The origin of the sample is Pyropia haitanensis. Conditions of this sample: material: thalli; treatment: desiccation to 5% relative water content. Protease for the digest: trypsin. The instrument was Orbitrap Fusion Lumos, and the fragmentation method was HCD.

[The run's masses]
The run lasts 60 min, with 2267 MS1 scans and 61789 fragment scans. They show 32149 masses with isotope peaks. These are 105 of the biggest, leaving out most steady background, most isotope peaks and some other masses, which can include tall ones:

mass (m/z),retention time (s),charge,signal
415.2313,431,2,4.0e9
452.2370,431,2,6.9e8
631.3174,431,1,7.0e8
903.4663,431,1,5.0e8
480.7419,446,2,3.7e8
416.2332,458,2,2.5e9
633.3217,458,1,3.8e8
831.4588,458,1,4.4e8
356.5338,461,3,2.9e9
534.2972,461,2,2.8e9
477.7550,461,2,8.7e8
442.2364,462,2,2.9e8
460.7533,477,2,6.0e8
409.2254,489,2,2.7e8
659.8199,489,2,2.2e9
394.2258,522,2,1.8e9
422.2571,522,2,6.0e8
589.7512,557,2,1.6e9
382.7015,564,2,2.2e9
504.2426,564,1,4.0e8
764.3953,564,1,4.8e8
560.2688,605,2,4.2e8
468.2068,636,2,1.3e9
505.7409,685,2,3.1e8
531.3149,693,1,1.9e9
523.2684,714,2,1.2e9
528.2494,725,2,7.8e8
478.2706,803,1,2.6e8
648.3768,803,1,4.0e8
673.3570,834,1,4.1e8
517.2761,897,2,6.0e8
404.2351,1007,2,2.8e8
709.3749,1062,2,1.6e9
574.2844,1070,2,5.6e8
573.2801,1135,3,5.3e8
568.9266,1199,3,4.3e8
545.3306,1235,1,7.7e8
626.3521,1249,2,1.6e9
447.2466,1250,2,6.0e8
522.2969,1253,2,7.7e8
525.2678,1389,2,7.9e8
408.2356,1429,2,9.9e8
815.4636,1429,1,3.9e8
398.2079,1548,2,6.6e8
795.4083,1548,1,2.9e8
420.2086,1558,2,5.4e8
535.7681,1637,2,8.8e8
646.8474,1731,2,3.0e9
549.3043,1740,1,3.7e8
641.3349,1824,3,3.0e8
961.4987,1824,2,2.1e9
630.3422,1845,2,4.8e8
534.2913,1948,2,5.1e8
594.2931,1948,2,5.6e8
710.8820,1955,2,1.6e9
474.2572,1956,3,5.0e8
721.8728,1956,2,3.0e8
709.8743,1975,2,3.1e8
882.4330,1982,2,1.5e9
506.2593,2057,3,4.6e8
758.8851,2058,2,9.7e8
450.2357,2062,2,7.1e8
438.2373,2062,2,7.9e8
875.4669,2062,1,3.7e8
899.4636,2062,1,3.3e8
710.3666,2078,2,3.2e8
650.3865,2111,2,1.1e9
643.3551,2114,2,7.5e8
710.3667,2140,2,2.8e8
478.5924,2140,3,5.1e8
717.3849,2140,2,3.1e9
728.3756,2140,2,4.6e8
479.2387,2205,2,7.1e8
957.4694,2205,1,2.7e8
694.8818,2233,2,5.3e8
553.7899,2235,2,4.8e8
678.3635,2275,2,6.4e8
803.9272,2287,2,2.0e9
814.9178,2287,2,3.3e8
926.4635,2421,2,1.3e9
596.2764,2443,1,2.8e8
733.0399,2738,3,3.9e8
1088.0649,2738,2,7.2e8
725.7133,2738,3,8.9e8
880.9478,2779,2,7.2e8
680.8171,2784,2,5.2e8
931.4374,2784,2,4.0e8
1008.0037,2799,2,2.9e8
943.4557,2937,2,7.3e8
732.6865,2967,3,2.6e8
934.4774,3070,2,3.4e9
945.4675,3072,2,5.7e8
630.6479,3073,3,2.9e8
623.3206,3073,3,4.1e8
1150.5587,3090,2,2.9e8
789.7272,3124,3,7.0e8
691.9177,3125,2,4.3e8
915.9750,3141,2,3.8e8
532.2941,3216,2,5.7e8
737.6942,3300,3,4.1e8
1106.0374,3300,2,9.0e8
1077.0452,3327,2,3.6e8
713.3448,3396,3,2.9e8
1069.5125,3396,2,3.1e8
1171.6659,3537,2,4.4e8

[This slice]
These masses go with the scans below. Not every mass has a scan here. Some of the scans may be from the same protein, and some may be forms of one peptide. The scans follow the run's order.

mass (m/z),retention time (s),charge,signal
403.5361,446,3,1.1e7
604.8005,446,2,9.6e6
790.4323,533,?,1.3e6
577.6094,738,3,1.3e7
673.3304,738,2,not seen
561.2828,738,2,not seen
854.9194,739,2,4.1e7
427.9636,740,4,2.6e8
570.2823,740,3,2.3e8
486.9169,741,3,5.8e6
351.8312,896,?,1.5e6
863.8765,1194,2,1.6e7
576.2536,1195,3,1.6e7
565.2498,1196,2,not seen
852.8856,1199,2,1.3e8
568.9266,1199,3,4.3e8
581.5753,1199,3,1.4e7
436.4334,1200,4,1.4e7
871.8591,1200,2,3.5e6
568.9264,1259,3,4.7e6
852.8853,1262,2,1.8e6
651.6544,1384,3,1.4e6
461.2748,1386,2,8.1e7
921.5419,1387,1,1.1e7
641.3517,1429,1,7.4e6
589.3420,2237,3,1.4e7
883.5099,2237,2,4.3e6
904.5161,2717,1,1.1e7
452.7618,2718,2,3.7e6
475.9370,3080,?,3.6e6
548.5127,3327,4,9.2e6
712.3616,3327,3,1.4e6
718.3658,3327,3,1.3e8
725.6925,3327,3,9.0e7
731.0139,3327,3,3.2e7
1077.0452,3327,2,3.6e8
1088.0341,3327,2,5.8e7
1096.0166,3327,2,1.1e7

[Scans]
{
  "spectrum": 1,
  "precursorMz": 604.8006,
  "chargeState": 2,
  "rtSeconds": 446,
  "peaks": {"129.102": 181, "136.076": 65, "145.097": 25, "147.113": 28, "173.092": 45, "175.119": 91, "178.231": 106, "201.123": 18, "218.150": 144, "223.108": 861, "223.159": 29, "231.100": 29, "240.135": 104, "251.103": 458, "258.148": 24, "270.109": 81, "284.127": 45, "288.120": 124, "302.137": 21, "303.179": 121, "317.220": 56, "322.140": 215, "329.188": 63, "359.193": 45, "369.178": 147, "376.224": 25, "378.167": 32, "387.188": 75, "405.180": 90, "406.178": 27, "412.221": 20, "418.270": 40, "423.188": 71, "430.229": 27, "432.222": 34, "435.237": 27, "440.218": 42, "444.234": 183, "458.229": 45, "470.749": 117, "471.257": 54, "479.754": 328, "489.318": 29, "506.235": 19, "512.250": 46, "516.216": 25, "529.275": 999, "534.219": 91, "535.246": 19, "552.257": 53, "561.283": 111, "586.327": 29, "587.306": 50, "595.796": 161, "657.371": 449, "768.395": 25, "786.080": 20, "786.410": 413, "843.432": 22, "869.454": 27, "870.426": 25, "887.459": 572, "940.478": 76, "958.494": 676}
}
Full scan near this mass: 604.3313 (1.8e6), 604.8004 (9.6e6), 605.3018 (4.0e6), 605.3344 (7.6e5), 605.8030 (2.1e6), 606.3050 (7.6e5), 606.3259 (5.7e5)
Likeliest peptide: SYATEKPEGAR (99%)
From: Ribulose bisphosphate carboxylase small subunit (rbcS, Q760R4, Pyropia haitanensis)
Marked peaks: 136.076 imm(Y), 145.097 internal-AT-CO, 173.092 internal-AT, 175.119 y1, 223.108 a2, 231.100 internal-TE, 251.103 b2, 284.127 internal-PEG, 302.137 internal-ATE, 303.179 y3, 322.140 b3, 329.188 y6++, 359.193 internal-TEK, 405.180 b4-H2O, 412.221 internal-KPEG, 423.188 b4, 430.229 internal-ATEK, 432.222 y4, 444.234 y8++, 470.749 y9-H2O++, 479.754 y9++, 512.250 y5-NH3, 529.275 y5, 534.219 b5-H2O, 561.283 y10++, 595.796 precursor-H2O++, 657.371 y6, 768.395 y7-H2O, 786.410 y7, 869.454 y8-H2O, 870.426 y8-NH3, 887.459 y8, 940.478 y9-H2O, 958.494 y9

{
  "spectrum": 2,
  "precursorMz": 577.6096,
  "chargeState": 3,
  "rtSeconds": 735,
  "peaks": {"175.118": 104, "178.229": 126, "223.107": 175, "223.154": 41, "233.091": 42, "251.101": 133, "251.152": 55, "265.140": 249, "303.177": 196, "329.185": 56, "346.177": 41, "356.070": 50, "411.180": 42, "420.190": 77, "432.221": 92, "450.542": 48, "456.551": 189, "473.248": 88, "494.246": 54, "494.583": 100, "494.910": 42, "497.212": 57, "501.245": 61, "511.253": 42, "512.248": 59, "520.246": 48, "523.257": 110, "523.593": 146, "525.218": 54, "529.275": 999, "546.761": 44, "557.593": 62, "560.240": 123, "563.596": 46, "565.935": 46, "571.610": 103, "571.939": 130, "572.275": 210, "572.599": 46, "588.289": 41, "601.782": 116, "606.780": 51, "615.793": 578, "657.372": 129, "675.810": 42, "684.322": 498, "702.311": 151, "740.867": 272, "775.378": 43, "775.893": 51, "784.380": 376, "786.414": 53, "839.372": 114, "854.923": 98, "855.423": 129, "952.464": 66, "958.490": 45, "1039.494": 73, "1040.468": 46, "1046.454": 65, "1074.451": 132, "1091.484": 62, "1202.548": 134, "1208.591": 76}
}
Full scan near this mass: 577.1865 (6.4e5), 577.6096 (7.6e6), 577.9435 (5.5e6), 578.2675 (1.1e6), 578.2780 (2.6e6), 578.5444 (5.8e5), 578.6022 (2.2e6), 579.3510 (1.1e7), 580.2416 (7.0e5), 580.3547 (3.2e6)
Likeliest peptide: unassigned

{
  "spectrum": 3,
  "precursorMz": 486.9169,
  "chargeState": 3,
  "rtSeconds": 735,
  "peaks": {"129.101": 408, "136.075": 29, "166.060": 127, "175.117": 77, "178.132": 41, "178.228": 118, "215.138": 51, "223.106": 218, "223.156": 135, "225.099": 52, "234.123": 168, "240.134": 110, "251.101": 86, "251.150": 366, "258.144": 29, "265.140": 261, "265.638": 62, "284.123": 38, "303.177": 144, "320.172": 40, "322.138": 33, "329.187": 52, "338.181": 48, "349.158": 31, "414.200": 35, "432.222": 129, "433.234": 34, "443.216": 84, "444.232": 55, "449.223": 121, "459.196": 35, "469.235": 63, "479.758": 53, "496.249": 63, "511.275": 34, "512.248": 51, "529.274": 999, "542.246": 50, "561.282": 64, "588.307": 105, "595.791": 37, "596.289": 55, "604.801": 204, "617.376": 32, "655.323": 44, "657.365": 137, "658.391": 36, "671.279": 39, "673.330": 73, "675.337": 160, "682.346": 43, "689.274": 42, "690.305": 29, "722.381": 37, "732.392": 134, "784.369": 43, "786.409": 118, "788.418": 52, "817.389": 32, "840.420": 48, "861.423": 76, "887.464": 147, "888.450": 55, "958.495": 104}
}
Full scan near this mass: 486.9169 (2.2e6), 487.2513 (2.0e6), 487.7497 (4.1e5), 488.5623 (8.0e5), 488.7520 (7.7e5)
Against scan 1, this peptide measures about 250.14 Da heavier. Shared peaks include that scan's y5, y6, y6++, y7, y8, y8++, y9 and y10++. Moved by the same mass: scan 1's b4 to 673.330 (b6 here).
Likeliest peptide: LHSYATEKPEGAR (99%)
From: Ribulose bisphosphate carboxylase small subunit (rbcS, Q760R4, Pyropia haitanensis)
Marked peaks: 136.075 imm(Y), 175.117 y1, 223.106 internal-SY-CO, 223.156 a2, 225.099 internal-HS, 240.134 internal-EK-H2O, 251.101 internal-SY, 251.150 b2, 258.144 internal-EK, 265.140 y5++, 284.123 internal-PEG, 303.177 y3, 320.172 b3-H2O, 322.138 internal-SYA, 329.187 y6++, 338.181 b3, 432.222 y4, 444.232 y8++, 449.223 y12+++, 459.196 internal-HSYA, 512.248 y5-NH3, 529.274 y5, 561.282 y10++, 595.791 y11-H2O++, 596.289 y11-NH3++, 604.801 y11++, 655.323 b6-H2O, 657.365 y6, 673.330 b6, 784.369 b7-H2O, 786.409 y7, 887.464 y8, 958.495 y9

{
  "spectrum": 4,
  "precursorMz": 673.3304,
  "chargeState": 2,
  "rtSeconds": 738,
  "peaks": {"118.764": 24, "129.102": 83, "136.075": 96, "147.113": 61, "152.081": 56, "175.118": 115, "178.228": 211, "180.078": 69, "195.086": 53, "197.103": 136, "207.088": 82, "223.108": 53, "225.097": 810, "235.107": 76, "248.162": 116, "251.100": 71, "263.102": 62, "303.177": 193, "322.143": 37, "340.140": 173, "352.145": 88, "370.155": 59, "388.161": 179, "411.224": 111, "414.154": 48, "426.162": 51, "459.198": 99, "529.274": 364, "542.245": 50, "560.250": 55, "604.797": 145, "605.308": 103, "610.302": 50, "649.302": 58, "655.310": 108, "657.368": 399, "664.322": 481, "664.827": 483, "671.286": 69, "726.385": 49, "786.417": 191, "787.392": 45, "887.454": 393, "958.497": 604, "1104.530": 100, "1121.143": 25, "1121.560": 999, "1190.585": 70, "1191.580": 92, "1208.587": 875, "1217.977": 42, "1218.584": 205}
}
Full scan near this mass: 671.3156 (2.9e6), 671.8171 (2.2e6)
Relative to scan 3, this peptide measures about 113.08 Da lighter. The peaks in common include that scan's y1, y3, y5, y6, y7, y8, y9 and y11++. Shifted by that mass: scan 3's b3 to 225.097 (b2 here), b6 to 560.250 (b5 here).
Likeliest peptide: HSYATEKPEGAR (99%)
From: Ribulose bisphosphate carboxylase small subunit (rbcS, Q760R4, Pyropia haitanensis)
Marked peaks: 136.075 imm(Y), 175.118 y1, 197.103 a2, 207.088 b2-H2O, 223.108 internal-SY-CO, 225.097 b2, 235.107 internal-YA, 251.100 internal-SY, 303.177 y3, 322.143 internal-SYA, 370.155 b3-H2O, 388.161 b3, 459.198 b4, 529.274 y5, 542.245 b5-H2O, 560.250 b5, 604.797 y11++, 657.368 y6, 664.322 precursor-H2O++, 664.827 precursor-H2O++ 13C, 671.286 b6-H2O, 786.417 y7, 887.454 y8, 958.497 y9, 1104.530 y10-NH3, 1121.560 y10, 1190.585 y11-H2O, 1191.580 y11-NH3, 1208.587 y11

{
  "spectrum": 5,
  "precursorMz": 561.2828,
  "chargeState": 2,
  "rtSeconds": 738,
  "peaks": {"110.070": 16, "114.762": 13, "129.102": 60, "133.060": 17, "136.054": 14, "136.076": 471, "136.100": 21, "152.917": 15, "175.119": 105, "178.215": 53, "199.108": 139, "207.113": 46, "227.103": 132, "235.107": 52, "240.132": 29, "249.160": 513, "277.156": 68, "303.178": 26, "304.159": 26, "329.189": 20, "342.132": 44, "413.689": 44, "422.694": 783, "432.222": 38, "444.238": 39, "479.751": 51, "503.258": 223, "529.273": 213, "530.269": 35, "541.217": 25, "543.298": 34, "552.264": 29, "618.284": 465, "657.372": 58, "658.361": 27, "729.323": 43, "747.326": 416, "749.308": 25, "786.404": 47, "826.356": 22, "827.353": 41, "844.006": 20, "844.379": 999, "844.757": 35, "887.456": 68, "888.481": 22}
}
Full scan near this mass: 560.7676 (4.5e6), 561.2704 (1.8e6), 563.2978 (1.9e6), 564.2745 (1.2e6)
Compared with scan 1, the neutral mass is about 87.04 Da lighter. Recurring here: scan 1's y4, y5, y6, y6++, y7, y8, y8++ and y9++. Shifted by that mass: that scan's b3 to 235.107 (b2 here).
Likeliest peptide: YATEKPEGAR (99%)
From: Ribulose bisphosphate carboxylase small subunit (rbcS, Q760R4, Pyropia haitanensis)
Marked peaks: 136.076 imm(Y), 175.119 y1, 207.113 a2, 235.107 b2, 303.178 y3, 329.189 y6++, 432.222 y4, 444.238 y8++, 479.751 y9++, 529.273 y5, 657.372 y6, 786.404 y7, 887.456 y8

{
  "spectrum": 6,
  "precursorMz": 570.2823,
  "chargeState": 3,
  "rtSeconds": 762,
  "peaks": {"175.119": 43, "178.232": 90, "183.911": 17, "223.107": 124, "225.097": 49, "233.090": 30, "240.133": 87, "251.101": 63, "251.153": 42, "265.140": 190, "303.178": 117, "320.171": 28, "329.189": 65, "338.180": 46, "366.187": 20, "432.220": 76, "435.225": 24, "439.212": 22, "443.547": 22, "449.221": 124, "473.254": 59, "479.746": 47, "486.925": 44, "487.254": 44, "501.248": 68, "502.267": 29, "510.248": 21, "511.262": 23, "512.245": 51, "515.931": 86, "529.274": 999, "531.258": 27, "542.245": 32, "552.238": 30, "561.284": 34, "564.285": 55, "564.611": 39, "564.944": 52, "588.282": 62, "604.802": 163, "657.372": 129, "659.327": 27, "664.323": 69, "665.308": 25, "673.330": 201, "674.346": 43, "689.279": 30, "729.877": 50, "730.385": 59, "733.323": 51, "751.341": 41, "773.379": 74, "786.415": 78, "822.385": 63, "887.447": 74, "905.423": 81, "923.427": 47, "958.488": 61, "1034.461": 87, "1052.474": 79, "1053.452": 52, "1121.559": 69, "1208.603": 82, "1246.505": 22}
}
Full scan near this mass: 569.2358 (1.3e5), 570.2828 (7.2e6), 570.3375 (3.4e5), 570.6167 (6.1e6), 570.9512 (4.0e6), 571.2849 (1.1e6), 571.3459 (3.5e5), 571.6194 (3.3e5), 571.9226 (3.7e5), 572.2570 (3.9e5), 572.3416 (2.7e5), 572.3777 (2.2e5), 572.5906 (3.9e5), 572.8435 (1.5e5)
Against scan 3, this peptide measures about 250.10 Da heavier. The two peak together, so the shorter may have broken off the longer in the ion source. Shared peaks include that scan's y6, y6++, y7, y8, y9, y10++, y11++ and y12+++. Moved by the same mass: scan 3's b2 to 501.248 (b4 here), b3 to 588.282 (b5 here), b6 to 923.427 (b8 here).
Likeliest peptide: YSLHSYATEKPEGAR (99%)
From: Ribulose bisphosphate carboxylase small subunit (rbcS, Q760R4, Pyropia haitanensis)
Marked peaks: 175.119 y1, 223.107 a2, 225.097 internal-HS, 233.090 b2-H2O, 251.101 b2, 251.153 internal-LH, 265.140 y5++, 303.178 y3, 320.171 internal-SLH-H2O, 329.189 y6++, 338.180 internal-SLH, 432.220 y4, 435.225 y8-H2O++, 449.221 y12+++, 473.254 a4, 479.746 y9++, 501.248 b4, 511.262 y5-H2O, 512.245 y5-NH3, 515.931 y14+++, 529.274 y5, 561.284 y10++, 564.285 precursor-H2O+++, 564.611 precursor-NH3+++, 564.944 precursor-NH3+++ 13C, 588.282 b5, 604.802 y11++, 657.372 y6, 664.323 y12-H2O++, 673.330 y12++, 729.877 y13++, 730.385 y13++ 13C, 733.323 b6-H2O, 751.341 b6, 773.379 y14++, 786.415 y7, 822.385 b7, 887.447 y8, 905.423 b8-H2O, 923.427 b8, 958.488 y9, 1034.461 b9-H2O, 1052.474 b9, 1121.559 y10, 1208.603 y11

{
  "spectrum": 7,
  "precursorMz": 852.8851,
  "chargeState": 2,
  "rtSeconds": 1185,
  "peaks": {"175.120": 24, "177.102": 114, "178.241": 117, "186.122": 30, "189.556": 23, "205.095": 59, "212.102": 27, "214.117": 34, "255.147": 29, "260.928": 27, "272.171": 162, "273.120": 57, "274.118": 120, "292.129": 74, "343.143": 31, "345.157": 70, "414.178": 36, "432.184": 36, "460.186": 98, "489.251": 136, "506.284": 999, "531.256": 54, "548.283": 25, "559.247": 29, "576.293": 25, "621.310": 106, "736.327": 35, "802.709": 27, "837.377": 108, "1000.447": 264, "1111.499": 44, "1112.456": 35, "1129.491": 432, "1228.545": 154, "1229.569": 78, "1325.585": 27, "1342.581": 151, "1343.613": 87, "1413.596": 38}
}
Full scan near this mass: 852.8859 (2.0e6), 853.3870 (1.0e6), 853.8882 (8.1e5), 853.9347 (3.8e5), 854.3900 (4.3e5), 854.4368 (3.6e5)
Likeliest peptide: GFSANVEYTDDPHPR (99%)
From: Ribulose bisphosphate carboxylase small subunit (rbcS, Q760R4, Pyropia haitanensis)
Marked peaks: 175.120 y1, 177.102 a2, 186.122 internal-NV-CO, 205.095 b2, 214.117 internal-NV, 255.147 y2-NH3, 272.171 y2, 273.120 internal-SAN, 274.118 b3-H2O, 292.129 b3, 345.157 b4-H2O, 460.186 b5-NH3, 489.251 y4-NH3, 506.284 y4, 559.247 b6-NH3, 621.310 y5, 736.327 y6, 837.377 y7, 1000.447 y8, 1111.499 y9-H2O, 1112.456 y9-NH3, 1129.491 y9, 1228.545 y10, 1325.585 y11-NH3, 1342.581 y11

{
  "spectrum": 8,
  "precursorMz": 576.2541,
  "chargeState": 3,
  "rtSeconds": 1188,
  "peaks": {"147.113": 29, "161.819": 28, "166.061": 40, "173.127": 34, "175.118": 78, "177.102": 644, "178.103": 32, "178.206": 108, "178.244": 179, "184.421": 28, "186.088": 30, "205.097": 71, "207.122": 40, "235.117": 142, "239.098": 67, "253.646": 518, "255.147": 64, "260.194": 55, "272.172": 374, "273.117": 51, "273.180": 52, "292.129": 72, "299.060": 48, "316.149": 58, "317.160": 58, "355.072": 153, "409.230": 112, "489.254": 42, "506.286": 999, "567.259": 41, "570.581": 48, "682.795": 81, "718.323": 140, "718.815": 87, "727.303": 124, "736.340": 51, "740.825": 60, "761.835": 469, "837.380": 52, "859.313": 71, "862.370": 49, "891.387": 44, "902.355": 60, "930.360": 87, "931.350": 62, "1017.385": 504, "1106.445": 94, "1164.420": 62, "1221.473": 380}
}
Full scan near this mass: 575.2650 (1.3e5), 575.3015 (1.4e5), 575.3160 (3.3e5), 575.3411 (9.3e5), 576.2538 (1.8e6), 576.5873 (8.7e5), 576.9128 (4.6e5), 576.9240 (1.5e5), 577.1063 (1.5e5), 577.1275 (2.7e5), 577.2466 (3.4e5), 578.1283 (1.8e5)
Relative to scan 7, this peptide measures about 21.98 Da heavier. Shared peaks include that scan's b2, b3, y1, y2, y4, y6 and y7.
Likeliest peptide: GFSANVEYTDDPHPR, carrying a sodium ion in place of a proton (+21.982 Da) at an undetermined site (90%)
From: Ribulose bisphosphate carboxylase small subunit (rbcS, Q760R4, Pyropia haitanensis)
Marked peaks: 175.118 y1, 177.102 a2, 178.103 a2 13C, 186.088 internal-AN, 205.097 b2, 253.646 y4++, 255.147 y2-NH3, 272.172 y2, 292.129 b3, 409.230 y3, 489.254 y4-NH3, 506.286 y4, 570.581 precursor-NH3+++, 682.795 y11++, 718.323 y12++, 727.303 b7, 736.340 y6, 761.835 y13++, 837.380 y7, 1106.445 b10, 1221.473 b11

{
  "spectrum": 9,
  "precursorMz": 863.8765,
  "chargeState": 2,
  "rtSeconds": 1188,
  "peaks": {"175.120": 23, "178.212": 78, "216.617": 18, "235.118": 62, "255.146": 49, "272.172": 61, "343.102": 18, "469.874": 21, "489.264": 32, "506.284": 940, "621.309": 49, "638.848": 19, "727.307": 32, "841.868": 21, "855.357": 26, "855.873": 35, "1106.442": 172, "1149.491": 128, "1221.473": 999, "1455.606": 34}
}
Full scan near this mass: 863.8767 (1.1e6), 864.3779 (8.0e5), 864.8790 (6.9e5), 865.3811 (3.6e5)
Likeliest peptide: GFSANVEYTDDPHPR plus a sodium ion in place of a proton (+21.982 Da), site not determined (40%)
From: Ribulose bisphosphate carboxylase small subunit (rbcS, Q760R4, Pyropia haitanensis), if the peptide is right
Marked peaks: 175.120 y1, 235.118 internal-PH, 255.146 y2-NH3, 272.172 y2, 489.264 y4-NH3, 506.284 y4, 621.309 y5, 727.307 b7, 855.357 precursor-NH3++, 1106.442 b10, 1221.473 b11, 1455.606 b13

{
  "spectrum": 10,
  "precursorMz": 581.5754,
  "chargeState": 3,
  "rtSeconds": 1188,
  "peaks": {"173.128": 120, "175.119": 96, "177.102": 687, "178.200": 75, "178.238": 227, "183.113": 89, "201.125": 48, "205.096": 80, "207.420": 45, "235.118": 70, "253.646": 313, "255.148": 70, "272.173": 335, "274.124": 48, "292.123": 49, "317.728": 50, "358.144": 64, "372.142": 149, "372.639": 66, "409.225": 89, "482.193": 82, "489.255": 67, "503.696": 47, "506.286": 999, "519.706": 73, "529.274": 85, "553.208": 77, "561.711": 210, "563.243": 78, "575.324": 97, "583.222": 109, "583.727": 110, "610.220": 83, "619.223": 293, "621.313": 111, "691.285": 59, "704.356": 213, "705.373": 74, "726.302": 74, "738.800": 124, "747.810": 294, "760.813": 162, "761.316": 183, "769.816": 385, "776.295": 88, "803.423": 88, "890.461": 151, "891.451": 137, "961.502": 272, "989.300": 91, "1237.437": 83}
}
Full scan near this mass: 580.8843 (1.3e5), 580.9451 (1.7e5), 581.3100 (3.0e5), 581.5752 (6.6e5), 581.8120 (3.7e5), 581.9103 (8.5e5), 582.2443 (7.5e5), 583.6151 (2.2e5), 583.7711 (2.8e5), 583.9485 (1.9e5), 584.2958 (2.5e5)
Relative to scan 7, the neutral mass is about 37.95 Da heavier. Shared peaks include that scan's b2, y1, y2, y4 and y5.
Likeliest peptide: GFSANVEYTDDPHPR, carrying a calcium ion in place of two protons (+37.947 Da) at an undetermined site (90%)
From: Ribulose bisphosphate carboxylase small subunit (rbcS, Q760R4, Pyropia haitanensis)
Marked peaks: 175.119 y1, 177.102 a2, 205.096 b2, 235.118 internal-PH, 253.646 y4++, 255.148 y2-NH3, 272.173 y2, 409.225 y3, 489.255 y4-NH3, 506.286 y4, 519.706 y8++, 621.313 y5, 726.302 y12++, 760.813 y13-H2O++, 761.316 y13-H2O++ 13C, 769.816 y13++, 776.295 b14-NH3++, 1237.437 b11

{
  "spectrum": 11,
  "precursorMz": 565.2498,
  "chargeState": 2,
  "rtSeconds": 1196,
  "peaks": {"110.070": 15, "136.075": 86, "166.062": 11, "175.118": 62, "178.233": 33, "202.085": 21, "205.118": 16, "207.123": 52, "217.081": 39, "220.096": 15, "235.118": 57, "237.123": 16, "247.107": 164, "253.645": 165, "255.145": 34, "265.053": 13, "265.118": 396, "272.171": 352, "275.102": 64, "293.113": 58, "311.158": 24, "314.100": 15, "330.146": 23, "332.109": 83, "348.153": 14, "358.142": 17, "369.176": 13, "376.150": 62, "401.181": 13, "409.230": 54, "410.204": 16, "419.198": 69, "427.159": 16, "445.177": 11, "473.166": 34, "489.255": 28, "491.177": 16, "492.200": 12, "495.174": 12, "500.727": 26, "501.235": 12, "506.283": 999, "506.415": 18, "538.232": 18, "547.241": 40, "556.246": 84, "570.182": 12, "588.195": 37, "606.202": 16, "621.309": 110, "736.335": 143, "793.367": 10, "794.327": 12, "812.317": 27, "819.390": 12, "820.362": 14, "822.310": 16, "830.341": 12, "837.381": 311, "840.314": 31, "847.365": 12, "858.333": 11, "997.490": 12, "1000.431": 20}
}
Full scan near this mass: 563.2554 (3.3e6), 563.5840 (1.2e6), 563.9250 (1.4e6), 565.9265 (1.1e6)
Compared with scan 7, the neutral mass is about 575.27 Da lighter. Shared peaks include that scan's y1, y2, y4, y5, y6 and y7.
Likeliest peptide: EYTDDPHPR (99%)
From: Ribulose bisphosphate carboxylase small subunit (rbcS, Q760R4, Pyropia haitanensis)
Marked peaks: 110.070 imm(H), 136.075 imm(Y), 175.118 y1, 207.123 internal-PH-CO, 217.081 internal-TD, 235.118 internal-PH, 253.645 y4++, 255.145 y2-NH3, 265.118 a2, 272.171 y2, 275.102 b2-H2O, 293.113 b2, 311.158 y5++, 314.100 internal-TDD-H2O, 332.109 internal-TDD, 376.150 b3-H2O, 409.230 y3, 419.198 y7++, 489.255 y4-NH3, 491.177 b4-H2O, 495.174 internal-YTDD, 500.727 y8++, 506.283 y4, 556.246 precursor-H2O++, 606.202 b5-H2O, 621.309 y5, 736.335 y6, 820.362 y7-NH3, 837.381 y7, 840.314 b7-H2O

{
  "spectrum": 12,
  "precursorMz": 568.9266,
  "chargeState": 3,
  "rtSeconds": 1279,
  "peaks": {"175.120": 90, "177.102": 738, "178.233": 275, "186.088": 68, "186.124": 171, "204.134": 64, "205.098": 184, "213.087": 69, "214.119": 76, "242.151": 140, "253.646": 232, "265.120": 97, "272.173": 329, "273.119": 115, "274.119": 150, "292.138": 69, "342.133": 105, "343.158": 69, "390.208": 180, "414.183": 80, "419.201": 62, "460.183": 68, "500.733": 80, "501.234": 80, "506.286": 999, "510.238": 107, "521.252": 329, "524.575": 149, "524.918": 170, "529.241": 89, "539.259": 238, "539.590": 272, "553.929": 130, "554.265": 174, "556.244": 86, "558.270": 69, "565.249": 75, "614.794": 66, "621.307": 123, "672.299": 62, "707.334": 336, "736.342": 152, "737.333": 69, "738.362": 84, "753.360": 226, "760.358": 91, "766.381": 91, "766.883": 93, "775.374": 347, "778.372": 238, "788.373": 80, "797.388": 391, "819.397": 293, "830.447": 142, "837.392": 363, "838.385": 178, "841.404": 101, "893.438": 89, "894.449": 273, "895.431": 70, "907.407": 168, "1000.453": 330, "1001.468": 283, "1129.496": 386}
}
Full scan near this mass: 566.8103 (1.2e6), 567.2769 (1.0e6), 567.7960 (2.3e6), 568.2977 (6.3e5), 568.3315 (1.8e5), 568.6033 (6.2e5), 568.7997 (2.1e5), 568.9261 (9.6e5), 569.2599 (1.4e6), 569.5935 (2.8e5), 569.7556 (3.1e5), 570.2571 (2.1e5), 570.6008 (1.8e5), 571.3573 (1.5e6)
Same neutral mass as scan 7, in a different charge state, but 2 min later. Recurring here: that scan's y1, y2, y4, y5, y6, y7, y8 and y9.
Likeliest peptide: GFSANVEYTDDPHPR (99%)
From: Ribulose bisphosphate carboxylase small subunit (rbcS, Q760R4, Pyropia haitanensis)
Marked peaks: 175.120 y1, 177.102 a2, 186.088 internal-AN, 186.124 internal-NV-CO, 205.098 b2, 213.087 internal-DP, 214.119 internal-NV, 253.646 y4++, 265.120 internal-YT, 272.173 y2, 273.119 internal-SAN, 274.119 b3-H2O, 419.201 y7++, 460.183 b5-NH3, 500.733 y8++, 501.234 y8++ 13C, 506.286 y4, 556.244 y9-H2O++, 558.270 b6-H2O, 565.249 y9++, 614.794 y10++, 621.307 y5, 707.334 y12++, 736.342 y6, 837.392 y7, 1000.453 y8, 1129.496 y9

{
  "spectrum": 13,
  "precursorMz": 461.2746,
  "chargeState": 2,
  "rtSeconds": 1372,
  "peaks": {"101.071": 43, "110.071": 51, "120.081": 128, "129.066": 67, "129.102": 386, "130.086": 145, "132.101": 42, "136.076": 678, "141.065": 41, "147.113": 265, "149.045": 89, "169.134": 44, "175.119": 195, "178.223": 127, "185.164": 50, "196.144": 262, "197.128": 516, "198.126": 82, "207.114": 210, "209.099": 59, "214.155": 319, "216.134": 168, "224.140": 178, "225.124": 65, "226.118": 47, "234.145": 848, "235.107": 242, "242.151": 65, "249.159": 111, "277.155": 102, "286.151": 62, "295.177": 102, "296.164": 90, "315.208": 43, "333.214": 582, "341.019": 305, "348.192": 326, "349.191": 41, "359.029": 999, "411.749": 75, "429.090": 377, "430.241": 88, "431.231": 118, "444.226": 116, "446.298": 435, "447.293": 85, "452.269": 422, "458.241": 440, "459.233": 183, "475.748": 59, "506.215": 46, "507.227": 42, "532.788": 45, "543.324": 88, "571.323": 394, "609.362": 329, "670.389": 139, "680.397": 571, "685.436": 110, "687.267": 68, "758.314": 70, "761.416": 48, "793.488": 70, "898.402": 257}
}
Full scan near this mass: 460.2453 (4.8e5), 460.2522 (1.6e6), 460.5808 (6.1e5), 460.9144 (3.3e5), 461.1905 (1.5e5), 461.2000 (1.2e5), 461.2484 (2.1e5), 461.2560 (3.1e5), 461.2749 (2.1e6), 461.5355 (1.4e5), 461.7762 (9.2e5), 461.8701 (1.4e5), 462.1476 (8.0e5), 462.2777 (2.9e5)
Likeliest peptide: QLAYIVSK (99%)
From: Ribulose bisphosphate carboxylase small subunit (rbcS, Q760R4, Pyropia haitanensis)
Marked peaks: 101.071 a1, 129.102 y1-H2O, 130.086 y1-NH3, 136.076 imm(Y), 147.113 y1, 207.114 internal-AY-CO, 214.155 a2, 216.134 y2-H2O, 224.140 b2-H2O, 225.124 b2-NH3, 234.145 y2, 235.107 internal-AY, 242.151 b2, 249.159 internal-YI-CO, 277.155 internal-YI, 295.177 b3-H2O, 296.164 b3-NH3, 333.214 y3, 348.192 internal-LAY, 446.298 y4, 452.269 precursor-H2O++, 458.241 b4-H2O, 571.323 b5-H2O, 609.362 y5, 670.389 b6-H2O, 680.397 y6, 793.488 y7

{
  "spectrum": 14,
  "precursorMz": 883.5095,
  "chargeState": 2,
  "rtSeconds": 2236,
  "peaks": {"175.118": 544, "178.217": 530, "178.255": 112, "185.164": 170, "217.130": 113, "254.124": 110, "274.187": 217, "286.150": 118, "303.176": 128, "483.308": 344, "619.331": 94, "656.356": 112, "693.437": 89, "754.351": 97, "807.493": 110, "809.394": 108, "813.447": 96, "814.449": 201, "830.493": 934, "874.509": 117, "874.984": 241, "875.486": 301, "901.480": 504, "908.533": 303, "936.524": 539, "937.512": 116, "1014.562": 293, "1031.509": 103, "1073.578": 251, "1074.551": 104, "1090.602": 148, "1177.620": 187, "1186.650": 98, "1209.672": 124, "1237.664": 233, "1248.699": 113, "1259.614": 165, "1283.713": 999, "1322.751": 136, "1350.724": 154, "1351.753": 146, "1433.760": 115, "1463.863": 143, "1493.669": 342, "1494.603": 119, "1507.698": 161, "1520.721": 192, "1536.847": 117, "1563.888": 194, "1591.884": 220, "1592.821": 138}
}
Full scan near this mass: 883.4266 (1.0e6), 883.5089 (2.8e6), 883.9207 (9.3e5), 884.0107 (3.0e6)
Likeliest peptide: IVNRPINEPGFLLQR (99%)
From: Ribulose bisphosphate carboxylase small subunit (rbcS, Q760R4, Pyropia haitanensis)
Marked peaks: 175.118 y1, 185.164 a2, 286.150 y2-NH3, 303.176 y2, 483.308 b4, 619.331 b11++, 693.437 b6, 807.493 b7, 813.447 y7-NH3, 830.493 y7, 874.509 precursor-H2O++, 874.984 precursor-NH3++, 875.486 precursor-NH3++ 13C, 908.533 a8, 936.524 b8, 1073.578 y9, 1090.602 b10, 1186.650 y10, 1209.672 a11, 1237.664 b11, 1283.713 y11, 1463.863 b13, 1536.847 y13-NH3, 1563.888 a14, 1591.884 b14

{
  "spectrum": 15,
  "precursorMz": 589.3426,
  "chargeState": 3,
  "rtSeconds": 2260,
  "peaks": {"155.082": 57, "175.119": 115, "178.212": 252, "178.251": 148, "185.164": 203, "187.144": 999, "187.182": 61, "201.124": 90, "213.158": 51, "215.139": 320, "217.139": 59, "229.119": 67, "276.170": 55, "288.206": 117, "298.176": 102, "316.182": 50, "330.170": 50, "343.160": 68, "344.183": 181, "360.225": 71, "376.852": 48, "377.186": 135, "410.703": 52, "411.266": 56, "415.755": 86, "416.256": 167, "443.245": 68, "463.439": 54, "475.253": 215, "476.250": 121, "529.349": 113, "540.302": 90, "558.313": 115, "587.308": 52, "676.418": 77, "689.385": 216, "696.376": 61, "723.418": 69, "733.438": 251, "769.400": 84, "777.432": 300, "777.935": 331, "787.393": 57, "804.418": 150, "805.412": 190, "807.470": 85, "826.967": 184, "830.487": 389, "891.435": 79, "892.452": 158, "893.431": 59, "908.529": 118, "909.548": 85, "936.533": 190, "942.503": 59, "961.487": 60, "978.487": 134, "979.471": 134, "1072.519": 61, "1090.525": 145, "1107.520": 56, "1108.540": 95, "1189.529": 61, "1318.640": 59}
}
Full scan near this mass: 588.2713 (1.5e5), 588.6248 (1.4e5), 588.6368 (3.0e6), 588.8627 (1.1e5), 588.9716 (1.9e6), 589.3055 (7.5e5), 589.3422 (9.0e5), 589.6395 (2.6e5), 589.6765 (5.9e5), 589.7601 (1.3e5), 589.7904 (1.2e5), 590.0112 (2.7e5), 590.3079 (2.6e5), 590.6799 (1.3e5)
Same neutral mass as scan 14, in a different charge state and at about the same time. The peaks in common include scan 14's b8, y1 and y7.
Likeliest peptide: IVNRPINEPGFLLQR (99%)
From: Ribulose bisphosphate carboxylase small subunit (rbcS, Q760R4, Pyropia haitanensis)
Marked peaks: 175.119 y1, 185.164 a2, 213.158 b2, 415.755 y7++, 416.256 y3, 529.349 y4, 676.418 y5, 723.418 b13-H2O++, 733.438 y6, 777.432 y13++, 777.935 y13++ 13C, 807.470 b7, 826.967 y14++, 830.487 y7, 908.529 a8, 936.533 b8, 942.503 y8-NH3

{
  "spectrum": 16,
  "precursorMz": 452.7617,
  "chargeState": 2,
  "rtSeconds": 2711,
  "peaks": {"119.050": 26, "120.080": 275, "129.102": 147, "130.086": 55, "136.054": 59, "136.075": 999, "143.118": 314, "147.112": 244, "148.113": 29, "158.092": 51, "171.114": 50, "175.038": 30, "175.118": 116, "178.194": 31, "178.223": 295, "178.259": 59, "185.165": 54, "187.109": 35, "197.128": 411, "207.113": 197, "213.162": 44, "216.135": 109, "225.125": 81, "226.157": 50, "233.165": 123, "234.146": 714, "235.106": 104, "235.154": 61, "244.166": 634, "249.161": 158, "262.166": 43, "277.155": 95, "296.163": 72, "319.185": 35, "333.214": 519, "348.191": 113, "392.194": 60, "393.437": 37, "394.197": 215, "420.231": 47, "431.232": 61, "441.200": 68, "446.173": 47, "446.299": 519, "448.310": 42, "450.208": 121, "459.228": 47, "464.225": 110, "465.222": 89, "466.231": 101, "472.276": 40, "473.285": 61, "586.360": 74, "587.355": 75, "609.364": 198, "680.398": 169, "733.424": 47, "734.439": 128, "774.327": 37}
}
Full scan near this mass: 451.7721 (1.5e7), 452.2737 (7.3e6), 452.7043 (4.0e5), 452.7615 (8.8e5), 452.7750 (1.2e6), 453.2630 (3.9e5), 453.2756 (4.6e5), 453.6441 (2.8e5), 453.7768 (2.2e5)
Relative to scan 13, the neutral mass is about 17.03 Da lighter. Recurring here: scan 13's y1, y2, y3, y4, y5 and y6. Moved by the same mass: that scan's b2 to 225.125.
Likeliest peptide: (-17.03)-QLAYIVSK (99%)
From: Ribulose bisphosphate carboxylase small subunit (rbcS, Q760R4, Pyropia haitanensis)
Marked peaks: 129.102 y1-H2O, 130.086 y1-NH3, 136.075 imm(Y), 147.112 y1, 185.165 internal-IV-CO, 187.109 internal-VS, 197.128 a2, 207.113 b2-H2O, 213.162 internal-IV, 216.135 y2-H2O, 225.125 b2, 234.146 y2, 249.161 internal-YI-CO, 277.155 internal-YI, 296.163 b3, 333.214 y3, 348.191 internal-LAY, 431.232 a4, 446.299 y4, 459.228 b4, 609.364 y5, 680.398 y6

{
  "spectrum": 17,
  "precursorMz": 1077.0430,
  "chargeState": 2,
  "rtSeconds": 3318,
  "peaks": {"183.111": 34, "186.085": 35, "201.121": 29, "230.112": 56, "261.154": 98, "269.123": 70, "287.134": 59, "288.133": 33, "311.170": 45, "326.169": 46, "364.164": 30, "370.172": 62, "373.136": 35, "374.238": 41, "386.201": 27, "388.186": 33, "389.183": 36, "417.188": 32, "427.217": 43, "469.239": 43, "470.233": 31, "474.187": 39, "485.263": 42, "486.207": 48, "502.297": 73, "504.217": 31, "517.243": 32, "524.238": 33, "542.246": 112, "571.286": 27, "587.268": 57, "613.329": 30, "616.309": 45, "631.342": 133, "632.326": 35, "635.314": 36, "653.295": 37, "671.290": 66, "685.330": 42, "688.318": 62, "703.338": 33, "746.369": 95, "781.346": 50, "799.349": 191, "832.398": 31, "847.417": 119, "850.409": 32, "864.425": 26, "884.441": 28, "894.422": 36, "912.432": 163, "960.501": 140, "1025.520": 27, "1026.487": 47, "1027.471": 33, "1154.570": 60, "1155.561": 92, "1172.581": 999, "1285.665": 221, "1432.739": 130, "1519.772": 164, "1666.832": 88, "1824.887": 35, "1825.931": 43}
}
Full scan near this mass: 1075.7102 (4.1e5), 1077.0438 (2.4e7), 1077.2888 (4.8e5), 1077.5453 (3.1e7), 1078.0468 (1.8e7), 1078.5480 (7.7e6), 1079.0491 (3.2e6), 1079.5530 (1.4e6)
Likeliest peptide: VTQGTFSFLPDLTDEQINK (99%)
From: Ribulose bisphosphate carboxylase small subunit (rbcS, Q760R4, Pyropia haitanensis)
Marked peaks: 183.111 b2-H2O, 201.121 b2, 230.112 internal-TQ, 261.154 y2, 269.123 internal-TQG-H2O, 287.134 internal-TQG, 311.170 b3-H2O, 326.169 internal-LPD, 373.136 internal-DEQ, 374.238 y3, 386.201 b4, 427.217 internal-PDLT, 469.239 b5-H2O, 470.233 b5-NH3, 485.263 y4-NH3, 502.297 y4, 542.246 internal-PDLTD, 613.329 y5-H2O, 616.309 b6-H2O, 631.342 y5, 671.290 internal-PDLTDE, 703.338 b7-H2O, 746.369 y6, 847.417 y7, 850.409 b8-H2O, 884.441 y15++, 960.501 y8, 1154.570 y10-H2O, 1155.561 y10-NH3, 1172.581 y10, 1285.665 y11, 1432.739 y12, 1519.772 y13, 1666.832 y14, 1824.887 y16

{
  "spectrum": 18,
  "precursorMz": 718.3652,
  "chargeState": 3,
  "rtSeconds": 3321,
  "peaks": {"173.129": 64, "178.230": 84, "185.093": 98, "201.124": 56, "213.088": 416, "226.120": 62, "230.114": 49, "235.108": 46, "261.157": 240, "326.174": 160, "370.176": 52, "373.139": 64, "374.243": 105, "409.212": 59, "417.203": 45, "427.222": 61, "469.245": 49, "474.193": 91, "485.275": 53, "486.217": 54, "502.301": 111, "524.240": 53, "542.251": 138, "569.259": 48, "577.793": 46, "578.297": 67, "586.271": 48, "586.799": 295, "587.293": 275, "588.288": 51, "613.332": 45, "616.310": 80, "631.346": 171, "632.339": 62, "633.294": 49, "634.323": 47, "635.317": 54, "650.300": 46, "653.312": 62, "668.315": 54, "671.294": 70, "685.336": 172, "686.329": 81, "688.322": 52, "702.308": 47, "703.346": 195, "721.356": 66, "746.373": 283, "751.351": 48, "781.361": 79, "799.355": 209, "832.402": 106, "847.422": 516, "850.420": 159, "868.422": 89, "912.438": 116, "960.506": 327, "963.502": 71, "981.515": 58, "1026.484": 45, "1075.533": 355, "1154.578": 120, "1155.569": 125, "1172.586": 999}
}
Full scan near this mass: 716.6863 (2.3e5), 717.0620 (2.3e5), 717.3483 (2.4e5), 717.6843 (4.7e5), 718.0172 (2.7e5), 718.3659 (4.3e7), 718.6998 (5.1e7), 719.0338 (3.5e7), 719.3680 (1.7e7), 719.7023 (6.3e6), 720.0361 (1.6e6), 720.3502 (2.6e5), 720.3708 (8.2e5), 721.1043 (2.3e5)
Same neutral mass as scan 17, at another charge and at about the same time. Shared peaks include scan 17's y2, y3, y4, y5, y6, y7, y8 and y10.
Likeliest peptide: VTQGTFSFLPDLTDEQINK (99%)
From: Ribulose bisphosphate carboxylase small subunit (rbcS, Q760R4, Pyropia haitanensis)
Marked peaks: 173.129 a2, 185.093 internal-PD-CO, 201.124 b2, 213.088 internal-PD, 230.114 internal-TQ, 235.108 internal-FS, 261.157 y2, 326.174 internal-LPD, 373.139 internal-DEQ, 374.243 y3, 427.222 internal-PDLT, 469.245 b5-H2O, 485.275 y4-NH3, 502.301 y4, 542.251 internal-PDLTD, 577.793 y10-H2O++, 586.799 y10++, 613.332 y5-H2O, 616.310 b6-H2O, 631.346 y5, 634.323 b6, 671.294 internal-PDLTDE, 703.346 b7-H2O, 721.356 b7, 746.373 y6, 847.422 y7, 850.420 b8-H2O, 868.422 b8, 960.506 y8, 963.502 b9-H2O, 981.515 b9, 1075.533 y9, 1154.578 y10-H2O, 1155.569 y10-NH3, 1172.586 y10

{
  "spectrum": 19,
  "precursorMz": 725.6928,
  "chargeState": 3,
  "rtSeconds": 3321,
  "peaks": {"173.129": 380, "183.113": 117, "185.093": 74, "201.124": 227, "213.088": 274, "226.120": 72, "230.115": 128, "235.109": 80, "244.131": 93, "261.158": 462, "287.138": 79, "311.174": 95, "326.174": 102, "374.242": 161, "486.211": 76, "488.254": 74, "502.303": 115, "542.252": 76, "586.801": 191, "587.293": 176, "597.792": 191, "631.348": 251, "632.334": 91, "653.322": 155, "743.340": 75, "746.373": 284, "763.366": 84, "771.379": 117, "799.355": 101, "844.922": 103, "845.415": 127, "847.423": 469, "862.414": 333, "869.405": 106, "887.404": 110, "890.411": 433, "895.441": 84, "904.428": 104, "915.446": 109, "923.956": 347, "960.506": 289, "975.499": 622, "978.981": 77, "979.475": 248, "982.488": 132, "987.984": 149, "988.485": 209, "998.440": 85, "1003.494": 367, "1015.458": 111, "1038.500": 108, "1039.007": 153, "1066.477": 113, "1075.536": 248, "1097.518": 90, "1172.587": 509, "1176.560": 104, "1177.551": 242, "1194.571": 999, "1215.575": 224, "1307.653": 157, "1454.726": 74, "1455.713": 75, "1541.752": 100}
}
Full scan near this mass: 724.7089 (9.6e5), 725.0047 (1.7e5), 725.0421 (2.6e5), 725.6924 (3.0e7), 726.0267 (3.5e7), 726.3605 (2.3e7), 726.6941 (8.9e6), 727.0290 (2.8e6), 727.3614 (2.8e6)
Against scan 18, the neutral mass is about 21.98 Da heavier. The peaks in common include that scan's b2, y2, y3, y4, y5, y6, y7 and y8. Shifted by that mass, divided by the ion's charge: scan 18's y9 to 1097.518, y10 to 1194.571, y10++ to 597.792.
Likeliest peptide: VTQGTFSFLPDLTDEQINK with a sodium ion in place of a proton (+21.982 Da); the site is not settled (90%)
From: Ribulose bisphosphate carboxylase small subunit (rbcS, Q760R4, Pyropia haitanensis)
Marked peaks: 173.129 a2, 183.113 b2-H2O, 201.124 b2, 230.115 internal-TQ, 235.109 internal-FS, 244.131 y2-NH3, 261.158 y2, 287.138 internal-TQG, 311.174 b3-H2O, 374.242 y3, 502.303 y4, 597.792 y10++, 631.348 y5, 746.373 y6, 771.379 y13++, 844.922 y14++, 847.423 y7, 895.441 y15++, 915.446 y16-NH3++, 923.956 y16++, 960.506 y8, 978.981 y17-H2O++, 979.475 y17-NH3++, 987.984 y17++, 988.485 y17++ 13C, 1038.500 y18++, 1039.007 y18++ 13C, 1097.518 y9, 1176.560 y10-H2O, 1177.551 y10-NH3, 1194.571 y10, 1215.575 b11, 1307.653 y11, 1454.726 y12, 1541.752 y13

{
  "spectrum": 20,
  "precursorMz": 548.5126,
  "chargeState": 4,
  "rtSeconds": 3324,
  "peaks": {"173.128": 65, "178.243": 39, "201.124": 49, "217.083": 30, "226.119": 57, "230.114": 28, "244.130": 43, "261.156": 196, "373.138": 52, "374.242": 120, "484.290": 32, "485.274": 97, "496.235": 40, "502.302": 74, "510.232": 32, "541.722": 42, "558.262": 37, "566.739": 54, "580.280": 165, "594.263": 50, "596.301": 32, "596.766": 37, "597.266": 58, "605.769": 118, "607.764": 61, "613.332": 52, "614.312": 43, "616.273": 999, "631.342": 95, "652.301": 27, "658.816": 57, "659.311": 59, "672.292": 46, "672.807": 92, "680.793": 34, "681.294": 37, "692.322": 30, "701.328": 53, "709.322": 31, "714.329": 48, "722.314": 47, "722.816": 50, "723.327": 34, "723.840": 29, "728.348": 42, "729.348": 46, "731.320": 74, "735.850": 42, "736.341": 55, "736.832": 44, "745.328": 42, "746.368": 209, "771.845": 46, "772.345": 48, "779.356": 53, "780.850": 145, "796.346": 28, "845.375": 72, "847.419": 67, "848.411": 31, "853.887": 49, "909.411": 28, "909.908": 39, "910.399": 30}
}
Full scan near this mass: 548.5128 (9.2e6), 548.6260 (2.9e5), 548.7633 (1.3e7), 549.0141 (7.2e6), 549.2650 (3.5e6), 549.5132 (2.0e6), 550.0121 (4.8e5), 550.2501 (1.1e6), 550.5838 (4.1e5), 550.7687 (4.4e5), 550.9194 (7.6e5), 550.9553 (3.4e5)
Compared with scan 18, this peptide measures about 37.95 Da heavier. Shared peaks include scan 18's b2, y2, y3, y4, y5, y6 and y7. Shifted by that mass, divided by the ion's charge: that scan's y10++ to 605.769.
Likeliest peptide: VTQGTFSFLPDLTDEQINK + a calcium ion in place of two protons (+37.947 Da) (site open) (90%)
From: Ribulose bisphosphate carboxylase small subunit (rbcS, Q760R4, Pyropia haitanensis)
Marked peaks: 173.128 a2, 201.124 b2, 244.130 y2-NH3, 261.156 y2, 373.138 internal-DEQ, 374.242 y3, 484.290 y4-H2O, 485.274 y4-NH3, 502.302 y4, 596.766 y10-H2O++, 605.769 y10++, 613.332 y5-H2O, 614.312 y5-NH3, 631.342 y5, 729.348 y6-NH3, 735.850 y12++, 746.368 y6, 779.356 y13++, 847.419 y7

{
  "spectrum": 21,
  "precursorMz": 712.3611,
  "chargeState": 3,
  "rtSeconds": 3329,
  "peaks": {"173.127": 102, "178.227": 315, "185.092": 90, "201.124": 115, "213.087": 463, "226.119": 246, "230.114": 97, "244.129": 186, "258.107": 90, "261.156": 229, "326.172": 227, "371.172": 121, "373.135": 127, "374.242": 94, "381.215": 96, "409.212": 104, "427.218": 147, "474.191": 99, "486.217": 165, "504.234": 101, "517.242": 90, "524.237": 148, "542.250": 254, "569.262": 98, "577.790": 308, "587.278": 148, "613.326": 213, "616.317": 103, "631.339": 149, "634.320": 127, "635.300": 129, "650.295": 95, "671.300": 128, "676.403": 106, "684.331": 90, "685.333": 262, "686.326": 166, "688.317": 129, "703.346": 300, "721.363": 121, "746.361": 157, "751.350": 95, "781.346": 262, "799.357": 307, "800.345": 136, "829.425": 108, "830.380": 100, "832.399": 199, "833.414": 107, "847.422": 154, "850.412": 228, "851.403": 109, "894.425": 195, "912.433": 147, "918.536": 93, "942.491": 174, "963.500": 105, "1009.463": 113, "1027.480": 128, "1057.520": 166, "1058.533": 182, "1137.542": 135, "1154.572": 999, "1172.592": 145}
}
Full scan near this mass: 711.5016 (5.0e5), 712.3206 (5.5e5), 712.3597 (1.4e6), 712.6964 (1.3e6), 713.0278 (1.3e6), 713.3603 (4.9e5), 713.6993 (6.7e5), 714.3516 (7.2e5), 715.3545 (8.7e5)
Likeliest peptide: unknown

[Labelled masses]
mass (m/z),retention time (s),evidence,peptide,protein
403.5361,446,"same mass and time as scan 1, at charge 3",SYATEKPEGAR,rbcS
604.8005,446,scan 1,SYATEKPEGAR,rbcS
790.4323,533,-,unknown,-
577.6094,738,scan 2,unknown,-
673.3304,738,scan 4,HSYATEKPEGAR,rbcS
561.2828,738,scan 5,YATEKPEGAR,rbcS
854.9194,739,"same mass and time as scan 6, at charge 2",YSLHSYATEKPEGAR,rbcS
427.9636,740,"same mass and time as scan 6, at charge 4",YSLHSYATEKPEGAR,rbcS
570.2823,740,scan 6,YSLHSYATEKPEGAR,rbcS
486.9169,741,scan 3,LHSYATEKPEGAR,rbcS
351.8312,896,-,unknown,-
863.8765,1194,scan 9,"GFSANVEYTDDPHPR plus a sodium ion in place of a proton (+21.982 Da), site not determined (only a guess)","rbcS, if the peptide is right"
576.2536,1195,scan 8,GFSANVEYTDDPHPR with a sodium ion in place of a proton (+21.982 Da) (unlocalised),rbcS
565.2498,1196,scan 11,EYTDDPHPR,rbcS
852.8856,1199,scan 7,GFSANVEYTDDPHPR,rbcS
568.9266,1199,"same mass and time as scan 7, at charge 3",GFSANVEYTDDPHPR,rbcS
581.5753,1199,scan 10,GFSANVEYTDDPHPR with a calcium ion in place of two protons (+37.947 Da); the site is not settled,rbcS
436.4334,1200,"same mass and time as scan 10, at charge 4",GFSANVEYTDDPHPR with a calcium ion in place of two protons (+37.947 Da) (unlocalised),rbcS
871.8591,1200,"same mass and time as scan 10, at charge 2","GFSANVEYTDDPHPR and a calcium ion in place of two protons (+37.947 Da), position not fixed by the fragments",rbcS
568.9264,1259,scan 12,GFSANVEYTDDPHPR,rbcS
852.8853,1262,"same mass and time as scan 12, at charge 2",GFSANVEYTDDPHPR,rbcS
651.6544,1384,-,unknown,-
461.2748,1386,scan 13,QLAYIVSK,rbcS
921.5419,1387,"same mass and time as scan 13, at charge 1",QLAYIVSK,rbcS
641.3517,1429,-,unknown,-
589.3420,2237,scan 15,IVNRPINEPGFLLQR,rbcS
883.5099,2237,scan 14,IVNRPINEPGFLLQR,rbcS
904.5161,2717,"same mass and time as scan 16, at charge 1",(-17.03)-QLAYIVSK,rbcS
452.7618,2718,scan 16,(-17.03)-QLAYIVSK,rbcS
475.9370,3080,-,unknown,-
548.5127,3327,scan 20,VTQGTFSFLPDLTDEQINK with a calcium ion in place of two protons (+37.947 Da); the site is not settled,rbcS
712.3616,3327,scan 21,unknown,-
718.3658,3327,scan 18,VTQGTFSFLPDLTDEQINK,rbcS
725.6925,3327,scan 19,VTQGTFSFLPDLTDEQINK + a sodium ion in place of a proton (+21.982 Da) (site open),rbcS
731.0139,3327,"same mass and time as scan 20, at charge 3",VTQGTFSFLPDLTDEQINK with a calcium ion in place of two protons (+37.947 Da) (unlocalised),rbcS
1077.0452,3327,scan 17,VTQGTFSFLPDLTDEQINK,rbcS
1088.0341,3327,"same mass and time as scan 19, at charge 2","VTQGTFSFLPDLTDEQINK and a sodium ion in place of a proton (+21.982 Da), position not fixed by the fragments",rbcS
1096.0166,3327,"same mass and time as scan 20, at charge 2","VTQGTFSFLPDLTDEQINK, carrying a calcium ion in place of two protons (+37.947 Da) at an undetermined site",rbcS

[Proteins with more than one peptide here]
- Scans 1, 3, 4, 5, 6, 7, 8, 10, 11, 12, 13, 14, 15, 16, 17, 18, 19 and 20: 10 peptides of Ribulose bisphosphate carboxylase small subunit (rbcS, Q760R4, Pyropia haitanensis). These scans cover residues 3-44, 99-113 and 123-137 of its 138 residues. Scan 9 may belong here too.